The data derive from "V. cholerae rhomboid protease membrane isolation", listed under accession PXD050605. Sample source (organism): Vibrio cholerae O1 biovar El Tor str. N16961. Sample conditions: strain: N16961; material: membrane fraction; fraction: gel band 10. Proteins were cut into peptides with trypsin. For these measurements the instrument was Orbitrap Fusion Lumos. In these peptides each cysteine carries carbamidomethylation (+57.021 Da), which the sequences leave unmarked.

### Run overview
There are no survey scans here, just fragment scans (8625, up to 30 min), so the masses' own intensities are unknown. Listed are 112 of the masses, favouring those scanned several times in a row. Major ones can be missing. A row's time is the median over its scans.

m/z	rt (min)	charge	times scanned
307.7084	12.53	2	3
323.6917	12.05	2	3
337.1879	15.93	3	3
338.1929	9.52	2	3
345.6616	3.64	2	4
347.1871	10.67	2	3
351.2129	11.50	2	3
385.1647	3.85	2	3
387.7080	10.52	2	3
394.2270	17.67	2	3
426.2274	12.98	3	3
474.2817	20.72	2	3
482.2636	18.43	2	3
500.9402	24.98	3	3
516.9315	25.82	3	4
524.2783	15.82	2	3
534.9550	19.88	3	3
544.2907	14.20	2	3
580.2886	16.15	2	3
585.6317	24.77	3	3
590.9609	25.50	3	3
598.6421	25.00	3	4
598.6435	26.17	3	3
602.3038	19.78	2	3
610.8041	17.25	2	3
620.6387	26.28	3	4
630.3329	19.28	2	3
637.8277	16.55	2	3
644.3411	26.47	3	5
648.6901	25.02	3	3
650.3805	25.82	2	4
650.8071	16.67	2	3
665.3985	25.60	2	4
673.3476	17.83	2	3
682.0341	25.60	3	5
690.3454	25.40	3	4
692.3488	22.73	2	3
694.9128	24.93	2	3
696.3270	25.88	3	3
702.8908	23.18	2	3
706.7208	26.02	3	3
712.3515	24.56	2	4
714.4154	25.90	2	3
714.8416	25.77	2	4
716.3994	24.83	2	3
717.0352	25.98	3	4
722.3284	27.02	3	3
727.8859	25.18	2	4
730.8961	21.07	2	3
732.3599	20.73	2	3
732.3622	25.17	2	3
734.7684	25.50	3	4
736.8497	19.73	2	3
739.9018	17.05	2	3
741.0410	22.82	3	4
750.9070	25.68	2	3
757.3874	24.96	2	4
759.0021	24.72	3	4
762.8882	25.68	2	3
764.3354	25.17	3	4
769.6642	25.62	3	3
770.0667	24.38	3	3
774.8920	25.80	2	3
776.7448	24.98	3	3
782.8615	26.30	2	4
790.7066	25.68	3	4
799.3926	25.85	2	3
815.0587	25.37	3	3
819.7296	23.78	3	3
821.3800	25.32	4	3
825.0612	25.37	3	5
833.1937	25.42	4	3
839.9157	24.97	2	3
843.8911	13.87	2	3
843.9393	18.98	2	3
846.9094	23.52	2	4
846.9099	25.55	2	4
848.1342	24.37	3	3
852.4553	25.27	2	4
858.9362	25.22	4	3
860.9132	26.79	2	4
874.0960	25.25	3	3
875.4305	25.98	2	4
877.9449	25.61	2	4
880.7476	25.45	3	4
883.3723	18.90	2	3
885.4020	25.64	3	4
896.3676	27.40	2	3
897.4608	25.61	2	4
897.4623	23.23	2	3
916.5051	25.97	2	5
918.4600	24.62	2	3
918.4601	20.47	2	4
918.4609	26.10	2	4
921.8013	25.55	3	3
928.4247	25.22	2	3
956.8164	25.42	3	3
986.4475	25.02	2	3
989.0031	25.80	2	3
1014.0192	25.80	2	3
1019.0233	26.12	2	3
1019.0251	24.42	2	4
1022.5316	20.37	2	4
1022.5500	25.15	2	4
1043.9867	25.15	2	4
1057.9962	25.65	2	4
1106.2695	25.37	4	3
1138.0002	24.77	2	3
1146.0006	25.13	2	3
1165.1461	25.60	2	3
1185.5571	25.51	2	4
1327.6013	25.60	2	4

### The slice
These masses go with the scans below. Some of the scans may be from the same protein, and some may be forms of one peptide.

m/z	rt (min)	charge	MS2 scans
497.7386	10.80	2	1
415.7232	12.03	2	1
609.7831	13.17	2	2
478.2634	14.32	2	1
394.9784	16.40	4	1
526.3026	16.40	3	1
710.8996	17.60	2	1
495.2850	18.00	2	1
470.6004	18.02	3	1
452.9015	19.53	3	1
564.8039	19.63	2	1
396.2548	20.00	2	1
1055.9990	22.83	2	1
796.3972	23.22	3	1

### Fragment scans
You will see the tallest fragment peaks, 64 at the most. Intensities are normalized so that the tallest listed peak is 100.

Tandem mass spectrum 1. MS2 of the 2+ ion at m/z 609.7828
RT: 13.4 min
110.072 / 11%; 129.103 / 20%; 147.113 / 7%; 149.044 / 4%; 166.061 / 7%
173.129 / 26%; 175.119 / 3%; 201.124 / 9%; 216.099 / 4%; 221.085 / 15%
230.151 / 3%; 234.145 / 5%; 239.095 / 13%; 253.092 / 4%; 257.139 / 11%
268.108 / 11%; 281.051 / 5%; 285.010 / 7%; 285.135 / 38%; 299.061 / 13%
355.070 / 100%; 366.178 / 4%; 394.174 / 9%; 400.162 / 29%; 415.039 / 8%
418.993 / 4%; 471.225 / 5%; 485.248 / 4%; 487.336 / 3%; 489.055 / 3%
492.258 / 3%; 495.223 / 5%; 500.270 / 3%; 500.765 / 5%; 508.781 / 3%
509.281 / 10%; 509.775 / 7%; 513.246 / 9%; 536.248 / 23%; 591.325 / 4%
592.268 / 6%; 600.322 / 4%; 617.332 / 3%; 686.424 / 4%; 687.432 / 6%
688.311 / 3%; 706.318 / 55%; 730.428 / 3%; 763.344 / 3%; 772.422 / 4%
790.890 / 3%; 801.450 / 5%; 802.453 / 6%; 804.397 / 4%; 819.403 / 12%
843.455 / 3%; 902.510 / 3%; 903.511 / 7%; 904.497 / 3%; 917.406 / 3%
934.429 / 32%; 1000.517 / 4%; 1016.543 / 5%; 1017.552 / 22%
What it could be:
  FHDIPNTCSK (prob. 0.99)
Assigned peaks:
ion	m/z
immonium H	110.072
y(1)-H2O+	129.103
y(1)+	147.113
y(2)+	234.145
a(2)+	257.139
b(2)+	285.135
internal HDI	366.178
y(3)+	394.174
b(3)+	400.162
a(4)+	485.248
y(4)+	495.223
b(4)+	513.246
y(9)++	536.248
y(6)-H2O+	688.311
y(6)+	706.318
y(7)+	819.403
y(8)-NH3+	917.406
y(8)+	934.429

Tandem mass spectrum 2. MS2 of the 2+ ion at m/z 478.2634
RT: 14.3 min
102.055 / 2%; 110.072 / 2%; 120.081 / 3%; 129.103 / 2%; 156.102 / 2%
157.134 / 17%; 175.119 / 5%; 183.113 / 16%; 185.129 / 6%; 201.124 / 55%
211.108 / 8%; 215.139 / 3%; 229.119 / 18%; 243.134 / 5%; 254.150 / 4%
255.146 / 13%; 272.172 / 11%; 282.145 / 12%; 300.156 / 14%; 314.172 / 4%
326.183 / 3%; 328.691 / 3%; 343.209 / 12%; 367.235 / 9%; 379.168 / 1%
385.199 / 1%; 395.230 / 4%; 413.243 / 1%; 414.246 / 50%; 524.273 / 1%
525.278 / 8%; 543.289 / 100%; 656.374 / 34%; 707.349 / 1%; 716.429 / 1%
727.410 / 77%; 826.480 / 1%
What it could be:
  EVAIEAAPR (prob. 0.99)
Assigned peaks:
ion	m/z
a(1)+	102.055
internal AI-CO	157.134
y(1)+	175.119
internal AI	185.129
a(2)+	201.124
b(2)-H2O+	211.108
internal IE-CO	215.139
b(2)+	229.119
internal IE	243.134
y(2)-NH3+	255.146
y(2)+	272.172
b(3)-H2O+	282.145
b(3)+	300.156
internal AIE	314.172
y(3)-NH3+	326.183
y(6)++	328.691
y(3)+	343.209
b(4)-H2O+	395.230
b(4)+	413.243
y(4)+	414.246
b(5)-H2O+	524.273
y(5)-H2O+	525.278
y(5)+	543.289
y(6)+	656.374
y(7)+	727.410
y(8)+	826.480

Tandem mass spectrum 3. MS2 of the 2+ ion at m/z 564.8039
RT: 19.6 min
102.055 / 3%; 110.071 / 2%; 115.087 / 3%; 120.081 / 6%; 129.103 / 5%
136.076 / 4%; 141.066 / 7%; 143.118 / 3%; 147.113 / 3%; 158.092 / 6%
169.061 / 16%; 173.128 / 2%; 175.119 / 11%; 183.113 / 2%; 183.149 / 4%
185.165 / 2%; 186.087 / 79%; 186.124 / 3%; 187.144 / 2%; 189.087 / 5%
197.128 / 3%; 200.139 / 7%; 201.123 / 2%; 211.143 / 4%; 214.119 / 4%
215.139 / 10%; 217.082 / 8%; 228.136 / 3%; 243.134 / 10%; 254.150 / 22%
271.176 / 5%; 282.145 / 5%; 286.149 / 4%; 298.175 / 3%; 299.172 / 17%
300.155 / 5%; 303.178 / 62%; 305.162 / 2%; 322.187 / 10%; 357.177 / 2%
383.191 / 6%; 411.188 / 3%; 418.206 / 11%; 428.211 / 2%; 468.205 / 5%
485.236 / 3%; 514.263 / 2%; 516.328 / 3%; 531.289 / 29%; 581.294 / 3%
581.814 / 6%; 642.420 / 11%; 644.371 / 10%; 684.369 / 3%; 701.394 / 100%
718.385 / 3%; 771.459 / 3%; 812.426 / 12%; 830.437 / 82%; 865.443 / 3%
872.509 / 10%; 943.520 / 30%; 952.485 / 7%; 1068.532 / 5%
What it could be:
  ANIEGIIDQR (prob. 0.99)
Assigned peaks:
ion	m/z
immonium E	102.055
a(2)+	158.092
b(2)-NH3+	169.061
y(1)+	175.119
b(2)+	186.087
internal NI-CO	200.139
internal IE-CO	215.139
internal NI	228.136
internal IE	243.134
a(3)+	271.176
b(3)-NH3+	282.145
y(2)-NH3+	286.149
b(3)+	299.172
internal IEG	300.155
y(2)+	303.178
internal NIE	357.177
b(4)-NH3+	411.188
y(3)+	418.206
b(4)+	428.211
b(5)-NH3+	468.205
b(5)+	485.236
y(4)-NH3+	514.263
y(4)+	531.289
b(6)-NH3+	581.294
y(5)+	644.371
y(6)-NH3+	684.369
y(6)+	701.394
y(7)-H2O+	812.426
y(7)+	830.437
y(8)+	943.520

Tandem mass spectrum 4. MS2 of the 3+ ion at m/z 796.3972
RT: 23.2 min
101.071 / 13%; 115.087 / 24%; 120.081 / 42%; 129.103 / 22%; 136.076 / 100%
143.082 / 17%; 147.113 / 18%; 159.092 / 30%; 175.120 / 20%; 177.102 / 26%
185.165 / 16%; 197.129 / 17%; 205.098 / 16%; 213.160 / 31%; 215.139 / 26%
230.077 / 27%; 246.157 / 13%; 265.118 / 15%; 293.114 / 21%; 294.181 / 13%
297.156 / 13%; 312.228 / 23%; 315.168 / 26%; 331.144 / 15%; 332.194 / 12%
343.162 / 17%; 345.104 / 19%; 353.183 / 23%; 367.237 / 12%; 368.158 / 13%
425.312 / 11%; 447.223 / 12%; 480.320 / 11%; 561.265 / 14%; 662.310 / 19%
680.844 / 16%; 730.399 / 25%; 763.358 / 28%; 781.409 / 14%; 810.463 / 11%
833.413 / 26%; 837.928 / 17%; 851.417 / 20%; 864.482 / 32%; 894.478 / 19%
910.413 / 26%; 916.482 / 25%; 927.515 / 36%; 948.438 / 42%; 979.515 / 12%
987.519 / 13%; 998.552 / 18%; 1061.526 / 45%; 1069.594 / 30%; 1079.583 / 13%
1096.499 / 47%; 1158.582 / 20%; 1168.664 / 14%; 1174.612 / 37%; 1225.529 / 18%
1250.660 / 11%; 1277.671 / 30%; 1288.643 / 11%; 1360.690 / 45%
What it could be:
  AANDDLLNSIWLLDSEKNEAR (prob. 0.99)
Assigned peaks:
ion	m/z
a(2)+	115.087
b(2)+	143.082
immonium W	159.092
y(1)+	175.120
y(2)+	246.157
internal LNS-H2O	297.156
internal LNS	315.168
internal NDD	345.104
y(11)++	680.844
y(7)+	833.413
y(14)++	837.928
y(15)++	894.478
y(8)+	948.438
y(9)+	1061.526
y(20)++	1158.582
y(10)+	1174.612
y(11)+	1360.690
Probable second peptide in the scan: VLVLVAAPEGIAALEK (2+), giving y(1)+ 147.113, b(2)+ 213.160, b(3)+ 312.228, b(4)+ 425.312, y(9)+ 927.515, y(10)+ 998.552, y(11)+ 1069.594, y(12)+ 1168.664

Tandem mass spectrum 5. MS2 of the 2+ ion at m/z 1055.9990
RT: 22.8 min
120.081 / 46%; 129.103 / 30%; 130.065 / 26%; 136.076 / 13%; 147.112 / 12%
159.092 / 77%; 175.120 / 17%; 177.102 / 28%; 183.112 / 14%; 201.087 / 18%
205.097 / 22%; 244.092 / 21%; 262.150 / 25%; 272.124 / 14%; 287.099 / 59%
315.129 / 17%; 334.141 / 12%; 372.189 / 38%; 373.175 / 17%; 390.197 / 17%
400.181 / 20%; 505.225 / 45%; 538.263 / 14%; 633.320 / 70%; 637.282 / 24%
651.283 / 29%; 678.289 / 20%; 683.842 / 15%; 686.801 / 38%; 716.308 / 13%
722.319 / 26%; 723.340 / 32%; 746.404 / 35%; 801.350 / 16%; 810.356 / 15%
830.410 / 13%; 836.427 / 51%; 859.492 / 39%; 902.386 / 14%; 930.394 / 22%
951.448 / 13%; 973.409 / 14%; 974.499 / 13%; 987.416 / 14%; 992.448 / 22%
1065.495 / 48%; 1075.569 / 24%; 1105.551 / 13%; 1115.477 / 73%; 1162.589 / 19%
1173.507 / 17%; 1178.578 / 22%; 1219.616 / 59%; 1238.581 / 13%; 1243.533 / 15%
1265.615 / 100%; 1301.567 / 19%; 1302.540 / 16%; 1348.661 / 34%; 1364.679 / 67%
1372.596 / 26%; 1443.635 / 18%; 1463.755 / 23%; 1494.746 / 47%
What it could be:
  GFEADQVVSINDLGQFESR (prob. 0.90)
Assigned peaks:
ion	m/z
immonium F	120.081
y(1)+	175.120
a(2)+	177.102
b(2)+	205.097
y(2)+	262.150
internal ADQ	315.129
b(3)+	334.141
internal NDLG	400.181
y(4)+	538.263
y(6)+	723.340
y(7)+	836.427
y(8)+	951.448
y(9)+	1065.495
y(10)+	1178.578
y(11)+	1265.615
y(12)+	1364.679
y(13)+	1463.755
Probable second peptide in the scan: NGNIYTHEGEWAAEVGAFGSTDLLKDQDK (3+), giving y(1)+ 147.112, y(3)+ 390.197, y(4)+ 505.225, y(5)+ 633.320, y(6)+ 746.404, y(7)+ 859.492, y(9)+ 1075.569, b(10)+ 1115.477, y(10)+ 1162.589, y(11)+ 1219.616, b(12)+ 1372.596, b(13)+ 1443.635, y(14)+ 1494.746

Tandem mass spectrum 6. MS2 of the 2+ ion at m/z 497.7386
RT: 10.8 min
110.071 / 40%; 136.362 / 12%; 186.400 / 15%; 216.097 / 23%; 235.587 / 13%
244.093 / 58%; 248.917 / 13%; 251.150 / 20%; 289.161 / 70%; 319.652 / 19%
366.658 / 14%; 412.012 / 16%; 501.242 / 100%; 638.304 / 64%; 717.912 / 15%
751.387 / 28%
What it could be:
  NEIHPDNR (prob. 0.99)
Assigned peaks:
ion	m/z
immonium H	110.071
a(2)+	216.097
b(2)+	244.093
internal IH	251.150
y(2)+	289.161
y(5)++	319.652
y(4)+	501.242
y(5)+	638.304
y(6)+	751.387

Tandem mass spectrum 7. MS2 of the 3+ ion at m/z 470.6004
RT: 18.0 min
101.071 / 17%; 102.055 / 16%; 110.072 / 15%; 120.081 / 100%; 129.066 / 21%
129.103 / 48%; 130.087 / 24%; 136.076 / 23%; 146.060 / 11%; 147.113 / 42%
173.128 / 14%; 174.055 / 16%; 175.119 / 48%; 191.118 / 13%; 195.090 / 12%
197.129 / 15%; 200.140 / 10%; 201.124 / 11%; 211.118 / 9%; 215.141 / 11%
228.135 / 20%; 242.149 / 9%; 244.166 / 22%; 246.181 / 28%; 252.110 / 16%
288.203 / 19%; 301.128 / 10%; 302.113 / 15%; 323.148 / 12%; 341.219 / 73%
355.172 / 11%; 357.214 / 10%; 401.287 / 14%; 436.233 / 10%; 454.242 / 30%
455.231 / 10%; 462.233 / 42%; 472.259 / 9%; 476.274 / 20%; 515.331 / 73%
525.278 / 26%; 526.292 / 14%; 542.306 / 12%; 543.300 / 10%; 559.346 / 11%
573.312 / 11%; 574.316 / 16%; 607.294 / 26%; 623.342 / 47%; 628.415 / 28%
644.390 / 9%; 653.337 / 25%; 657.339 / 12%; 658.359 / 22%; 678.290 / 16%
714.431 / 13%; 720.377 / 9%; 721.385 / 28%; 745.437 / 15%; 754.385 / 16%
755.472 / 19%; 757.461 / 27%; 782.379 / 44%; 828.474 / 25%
What it could be:
  ARPEAQEINILR (prob. 0.99)
Assigned peaks:
ion	m/z
immonium Q	101.071
immonium E	102.055
y(1)+	175.119
b(2)-NH3+	211.118
y(2)+	288.203
internal INI	341.219
y(3)+	401.287
b(4)-H2O+	436.233
b(4)+	454.242
y(4)+	515.331
b(5)+	525.278
y(9)++	543.300
y(5)+	628.415
b(6)+	653.337
a(7)+	754.385
y(6)+	757.461
b(7)+	782.379

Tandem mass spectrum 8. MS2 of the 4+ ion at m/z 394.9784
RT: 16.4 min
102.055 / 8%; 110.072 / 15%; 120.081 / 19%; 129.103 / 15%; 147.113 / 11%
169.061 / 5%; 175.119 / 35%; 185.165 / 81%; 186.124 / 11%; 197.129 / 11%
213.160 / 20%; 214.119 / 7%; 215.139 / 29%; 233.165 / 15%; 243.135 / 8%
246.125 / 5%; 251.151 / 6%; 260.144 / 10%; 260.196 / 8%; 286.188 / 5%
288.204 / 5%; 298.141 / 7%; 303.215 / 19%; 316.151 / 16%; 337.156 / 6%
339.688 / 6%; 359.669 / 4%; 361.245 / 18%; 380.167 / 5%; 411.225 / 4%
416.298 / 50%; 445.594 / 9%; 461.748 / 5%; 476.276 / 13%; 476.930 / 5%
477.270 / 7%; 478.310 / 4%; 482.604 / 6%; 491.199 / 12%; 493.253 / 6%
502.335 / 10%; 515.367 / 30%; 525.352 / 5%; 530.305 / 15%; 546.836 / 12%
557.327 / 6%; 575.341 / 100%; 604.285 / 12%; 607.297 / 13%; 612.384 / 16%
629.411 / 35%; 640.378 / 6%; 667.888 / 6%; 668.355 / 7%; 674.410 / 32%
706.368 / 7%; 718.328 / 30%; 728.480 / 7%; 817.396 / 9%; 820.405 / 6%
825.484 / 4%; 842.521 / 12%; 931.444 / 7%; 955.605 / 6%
What it could be:
  IEGGQHLNVNVLKR (prob. 0.99)
Assigned peaks:
ion	m/z
immonium E	102.055
immonium H	110.072
y(1)+	175.119
a(2)+	215.139
b(2)+	243.135
y(2)-NH3+	286.188
y(2)+	303.215
internal GGQH	380.167
y(3)+	416.298
y(12)+++	445.594
y(8)++	478.310
internal QHLN	493.253
y(4)+	515.367
y(9)++	546.836
b(6)-H2O+	604.285
y(5)-NH3+	612.384
y(5)+	629.411
y(12)++	667.888
y(6)+	728.480
y(7)+	842.521
y(8)+	955.605

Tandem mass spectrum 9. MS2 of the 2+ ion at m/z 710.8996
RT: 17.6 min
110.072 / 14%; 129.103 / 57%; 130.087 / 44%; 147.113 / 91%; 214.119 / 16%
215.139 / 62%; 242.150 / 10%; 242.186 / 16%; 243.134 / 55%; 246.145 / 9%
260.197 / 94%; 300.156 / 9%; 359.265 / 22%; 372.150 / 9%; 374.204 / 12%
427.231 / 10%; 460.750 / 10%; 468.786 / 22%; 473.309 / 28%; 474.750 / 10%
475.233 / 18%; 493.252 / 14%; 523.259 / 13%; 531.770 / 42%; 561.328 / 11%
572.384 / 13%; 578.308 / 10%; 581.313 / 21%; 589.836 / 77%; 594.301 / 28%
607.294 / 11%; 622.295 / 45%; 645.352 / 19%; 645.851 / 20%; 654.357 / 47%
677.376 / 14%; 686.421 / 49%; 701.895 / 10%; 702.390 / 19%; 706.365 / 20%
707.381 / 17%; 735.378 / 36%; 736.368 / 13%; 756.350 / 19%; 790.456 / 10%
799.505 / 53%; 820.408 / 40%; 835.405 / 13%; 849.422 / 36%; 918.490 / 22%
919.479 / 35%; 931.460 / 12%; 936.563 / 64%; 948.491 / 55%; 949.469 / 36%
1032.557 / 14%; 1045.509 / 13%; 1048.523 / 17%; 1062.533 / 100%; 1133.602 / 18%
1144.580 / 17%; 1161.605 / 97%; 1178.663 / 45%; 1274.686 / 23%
Compared with scan 8, this peptide measures about 156.10 Da lighter. Recurring here: scan 8's b(2)+. Moved by the same mass: scan 8's y(2)+ to 147.113 (y(1)+ here), y(3)+ to 260.197 (y(2)+ here), y(4)+ to 359.265 (y(3)+ here), y(5)+ to 473.309 (y(4)+ here), y(7)+ to 686.421 (y(6)+ here).
What it could be:
  IEGGQHLNVNVLK (prob. 0.99)
Assigned peaks:
ion	m/z
immonium H	110.072
y(1)-H2O+	129.103
y(1)-NH3+	130.087
y(1)+	147.113
internal NV	214.119
a(2)+	215.139
y(2)-H2O+	242.186
b(2)+	243.134
y(2)+	260.197
b(3)+	300.156
y(3)+	359.265
internal EGGQ	372.150
internal NVNV	427.231
y(8)++	468.786
y(4)+	473.309
b(9)++	474.750
internal QHLN	493.252
b(10)-NH3++	523.259
b(10)++	531.770
y(10)++	561.328
y(11)++	589.836
a(6)+	594.301
b(6)+	622.295
y(12)-H2O++	645.352
y(12)-NH3++	645.851
y(12)++	654.357
y(6)+	686.421
prec-H2O++	701.895
prec-NH3++	702.390
a(7)+	707.381
b(7)+	735.378
y(7)+	799.505
b(8)+	849.422
b(9)-NH3+	931.460
y(8)+	936.563
b(9)+	948.491
b(10)-NH3+	1045.509
b(10)+	1062.533
a(11)+	1133.602
b(11)-NH3+	1144.580
b(11)+	1161.605
y(11)+	1178.663
b(12)+	1274.686

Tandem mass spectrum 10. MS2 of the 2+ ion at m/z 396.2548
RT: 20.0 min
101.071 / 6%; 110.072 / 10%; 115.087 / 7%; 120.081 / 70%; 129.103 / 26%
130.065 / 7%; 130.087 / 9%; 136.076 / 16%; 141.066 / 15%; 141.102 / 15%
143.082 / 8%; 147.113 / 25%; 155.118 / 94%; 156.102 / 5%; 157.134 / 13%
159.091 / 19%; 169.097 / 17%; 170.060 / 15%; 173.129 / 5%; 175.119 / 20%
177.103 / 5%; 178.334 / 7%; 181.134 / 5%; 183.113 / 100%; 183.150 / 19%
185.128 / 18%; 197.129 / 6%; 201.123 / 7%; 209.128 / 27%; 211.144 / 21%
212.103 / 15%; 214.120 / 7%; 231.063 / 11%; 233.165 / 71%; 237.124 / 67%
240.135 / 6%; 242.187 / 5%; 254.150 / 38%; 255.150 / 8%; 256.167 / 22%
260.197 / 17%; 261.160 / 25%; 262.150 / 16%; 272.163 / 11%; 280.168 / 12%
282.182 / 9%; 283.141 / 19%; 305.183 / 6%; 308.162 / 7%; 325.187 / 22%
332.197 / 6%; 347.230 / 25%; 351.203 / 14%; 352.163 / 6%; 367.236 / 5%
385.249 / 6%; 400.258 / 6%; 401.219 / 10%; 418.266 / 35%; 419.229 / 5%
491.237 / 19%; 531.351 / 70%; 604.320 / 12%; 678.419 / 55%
What it could be:
  IFIASLK (prob. 0.98)
Assigned peaks:
ion	m/z
immonium F	120.081
y(1)-H2O+	129.103
y(1)-NH3+	130.087
y(1)+	147.113
y(4)-NH3++	201.123
a(2)+	233.165
y(2)-H2O+	242.187
internal IAS-H2O	254.150
y(2)+	260.197
b(2)+	261.160
internal IAS	272.163
internal FIA	332.197
y(3)+	347.230
y(4)-H2O+	400.258
y(4)+	418.266
internal FIAS	419.229
y(5)+	531.351
y(6)+	678.419

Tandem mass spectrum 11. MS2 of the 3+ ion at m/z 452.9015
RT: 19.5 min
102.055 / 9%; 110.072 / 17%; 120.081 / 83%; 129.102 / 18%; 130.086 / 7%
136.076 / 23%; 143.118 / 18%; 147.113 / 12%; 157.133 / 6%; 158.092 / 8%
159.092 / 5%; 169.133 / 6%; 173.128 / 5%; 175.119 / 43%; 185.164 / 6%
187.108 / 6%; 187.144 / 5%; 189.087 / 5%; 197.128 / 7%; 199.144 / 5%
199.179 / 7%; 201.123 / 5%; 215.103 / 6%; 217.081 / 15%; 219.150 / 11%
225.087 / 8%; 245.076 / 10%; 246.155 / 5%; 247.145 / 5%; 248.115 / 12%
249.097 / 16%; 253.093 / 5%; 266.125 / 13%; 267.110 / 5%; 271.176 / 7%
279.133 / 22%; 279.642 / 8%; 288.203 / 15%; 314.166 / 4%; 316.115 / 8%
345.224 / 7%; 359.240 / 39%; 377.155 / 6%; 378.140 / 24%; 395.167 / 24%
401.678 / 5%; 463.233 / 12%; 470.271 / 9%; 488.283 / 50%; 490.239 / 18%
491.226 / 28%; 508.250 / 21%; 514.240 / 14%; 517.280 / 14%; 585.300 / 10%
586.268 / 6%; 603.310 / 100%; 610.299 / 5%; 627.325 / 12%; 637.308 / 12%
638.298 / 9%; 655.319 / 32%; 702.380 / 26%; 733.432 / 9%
What it could be:
  QHEIFVDEALR (prob. 0.99)
Assigned peaks:
ion	m/z
immonium E	102.055
immonium H	110.072
immonium F	120.081
y(1)-NH3+	158.092
y(1)+	175.119
internal VD-CO	187.108
internal VD	215.103
internal DE-CO	217.081
internal FV-CO	219.150
internal DE	245.076
internal FV	247.145
b(2)-H2O+	248.115
b(2)-NH3+	249.097
b(2)+	266.125
internal HE	267.110
y(2)-NH3+	271.176
y(2)+	288.203
internal DEA	316.115
y(3)+	359.240
b(3)-H2O+	377.155
b(3)-NH3+	378.140
b(3)+	395.167
y(4)-H2O+	470.271
y(4)+	488.283
b(4)-H2O+	490.239
b(4)-NH3+	491.226
b(4)+	508.250
y(5)-H2O+	585.300
y(5)+	603.310
a(5)+	627.325
b(5)-H2O+	637.308
b(5)-NH3+	638.298
b(5)+	655.319
y(6)+	702.380

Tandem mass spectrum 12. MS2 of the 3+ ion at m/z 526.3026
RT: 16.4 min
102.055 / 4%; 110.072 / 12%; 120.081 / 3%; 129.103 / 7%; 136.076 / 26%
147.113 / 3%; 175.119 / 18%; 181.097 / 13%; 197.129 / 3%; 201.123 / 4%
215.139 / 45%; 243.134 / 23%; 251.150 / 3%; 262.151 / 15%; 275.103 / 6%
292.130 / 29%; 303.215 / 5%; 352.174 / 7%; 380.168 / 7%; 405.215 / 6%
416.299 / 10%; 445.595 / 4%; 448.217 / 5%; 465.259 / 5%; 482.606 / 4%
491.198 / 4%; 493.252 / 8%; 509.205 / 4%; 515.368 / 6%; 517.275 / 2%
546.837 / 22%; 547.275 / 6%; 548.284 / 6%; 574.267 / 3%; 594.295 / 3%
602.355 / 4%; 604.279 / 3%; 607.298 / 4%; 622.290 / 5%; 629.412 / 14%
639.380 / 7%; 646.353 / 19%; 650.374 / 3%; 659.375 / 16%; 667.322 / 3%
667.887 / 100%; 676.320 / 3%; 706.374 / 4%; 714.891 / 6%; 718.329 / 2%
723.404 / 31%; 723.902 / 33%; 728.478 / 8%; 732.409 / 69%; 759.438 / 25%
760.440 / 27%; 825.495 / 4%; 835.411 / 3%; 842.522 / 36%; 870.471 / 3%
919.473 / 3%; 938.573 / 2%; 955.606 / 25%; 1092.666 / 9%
The same neutral mass as scan 8, in a different charge state and at about the same time. Recurring here: that scan's y(4)+, y(5)+, y(6)+, y(7)+, y(8)+, y(9)++, y(12)++ and y(12)+++.
What it could be:
  IEGGQHLNVNVLKR (prob. 0.99)
Assigned peaks:
ion	m/z
immonium E	102.055
immonium H	110.072
y(1)+	175.119
a(2)+	215.139
b(2)+	243.134
internal HL	251.150
y(2)+	303.215
internal GGQH	380.168
y(3)+	416.299
y(12)+++	445.595
internal QHLN	493.252
y(4)+	515.368
y(9)++	546.837
y(10)-NH3++	602.355
b(6)-H2O+	604.279
b(6)+	622.290
y(5)+	629.412
y(11)++	639.380
y(12)-NH3++	659.375
y(12)++	667.887
y(13)-H2O++	723.404
y(13)-NH3++	723.902
y(6)+	728.478
y(13)++	732.409
y(7)-NH3+	825.495
y(7)+	842.522
y(8)-NH3+	938.573
y(8)+	955.606
y(9)+	1092.666

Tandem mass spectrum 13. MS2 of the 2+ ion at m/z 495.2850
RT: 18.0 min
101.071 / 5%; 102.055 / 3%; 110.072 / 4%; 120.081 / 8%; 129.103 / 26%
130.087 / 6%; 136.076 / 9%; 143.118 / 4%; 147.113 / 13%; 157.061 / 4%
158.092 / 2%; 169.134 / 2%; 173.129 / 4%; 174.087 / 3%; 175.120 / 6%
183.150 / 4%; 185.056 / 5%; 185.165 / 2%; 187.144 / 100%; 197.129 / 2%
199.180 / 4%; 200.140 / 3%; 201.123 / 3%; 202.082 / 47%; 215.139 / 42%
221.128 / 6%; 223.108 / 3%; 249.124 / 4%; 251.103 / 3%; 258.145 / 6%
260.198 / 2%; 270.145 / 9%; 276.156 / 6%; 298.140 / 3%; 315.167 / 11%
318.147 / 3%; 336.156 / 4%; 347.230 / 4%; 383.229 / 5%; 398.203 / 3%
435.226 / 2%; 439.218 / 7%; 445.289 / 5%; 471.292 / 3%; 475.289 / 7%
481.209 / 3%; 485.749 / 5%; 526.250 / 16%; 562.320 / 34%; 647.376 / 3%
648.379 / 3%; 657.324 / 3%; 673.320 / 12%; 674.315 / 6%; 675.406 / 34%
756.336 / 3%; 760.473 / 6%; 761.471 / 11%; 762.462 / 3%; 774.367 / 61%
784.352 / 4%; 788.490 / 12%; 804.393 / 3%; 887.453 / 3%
What it could be: none found
Seems to contain ions of: TLTFSYEK (2+), giving y(1)+ 147.113, b(2)+ 215.139, y(2)+ 276.156, y(3)+ 439.218, y(4)+ 526.250, y(5)+ 673.320, y(6)+ 774.367, y(7)+ 887.453

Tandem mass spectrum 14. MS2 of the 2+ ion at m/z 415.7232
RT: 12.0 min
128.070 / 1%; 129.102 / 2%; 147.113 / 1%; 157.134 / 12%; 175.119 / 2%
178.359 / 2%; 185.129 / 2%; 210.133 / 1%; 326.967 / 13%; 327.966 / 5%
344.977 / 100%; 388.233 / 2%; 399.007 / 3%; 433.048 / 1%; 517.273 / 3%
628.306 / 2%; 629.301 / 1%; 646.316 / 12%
What it could be:
  AIEEVNR (prob. 0.95)
Assigned peaks:
ion	m/z
a(2)+	157.134
y(1)+	175.119
b(2)+	185.129
y(3)+	388.233
y(4)+	517.273
y(5)-H2O+	628.306
y(5)+	646.316

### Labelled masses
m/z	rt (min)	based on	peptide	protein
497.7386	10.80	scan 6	NEIHPDNR	serC
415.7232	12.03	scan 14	AIEEVNR	serC
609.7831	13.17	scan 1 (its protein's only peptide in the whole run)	FHDIPNTCSK	pyrF (rests on one peptide)
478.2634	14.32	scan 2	EVAIEAAPR	grcA
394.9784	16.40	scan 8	IEGGQHLNVNVLKR	grcA
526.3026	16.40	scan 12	IEGGQHLNVNVLKR	grcA
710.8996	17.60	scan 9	IEGGQHLNVNVLK	grcA
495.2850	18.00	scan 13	unknown	-
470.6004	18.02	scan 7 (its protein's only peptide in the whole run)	ARPEAQEINILR	trmJ (rests on one peptide)
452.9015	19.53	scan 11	QHEIFVDEALR	nadA
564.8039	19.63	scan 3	ANIEGIIDQR	DUF445 domain-containing protein (Q9KKV3)
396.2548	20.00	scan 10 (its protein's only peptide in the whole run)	IFIASLK	Proton/glutamate symporter (Q9KN77) (rests on one peptide)
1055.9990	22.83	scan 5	GFEADQVVSINDLGQFESR	grcA
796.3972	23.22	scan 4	AANDDLLNSIWLLDSEKNEAR	grcA

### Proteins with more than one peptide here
- Scans 2, 4, 5, 8, 9 and 12: 5 peptides of Autonomous glycyl radical cofactor (grcA, Q9KPK6). These scans cover residues 10-30 and 37-78 of its 125 residues.
- Scans 6 and 14: 2 peptides of Phosphoserine aminotransferase (serC, Q9KSU7). These scans cover residues 266-272 and 290-297 of its 364 residues.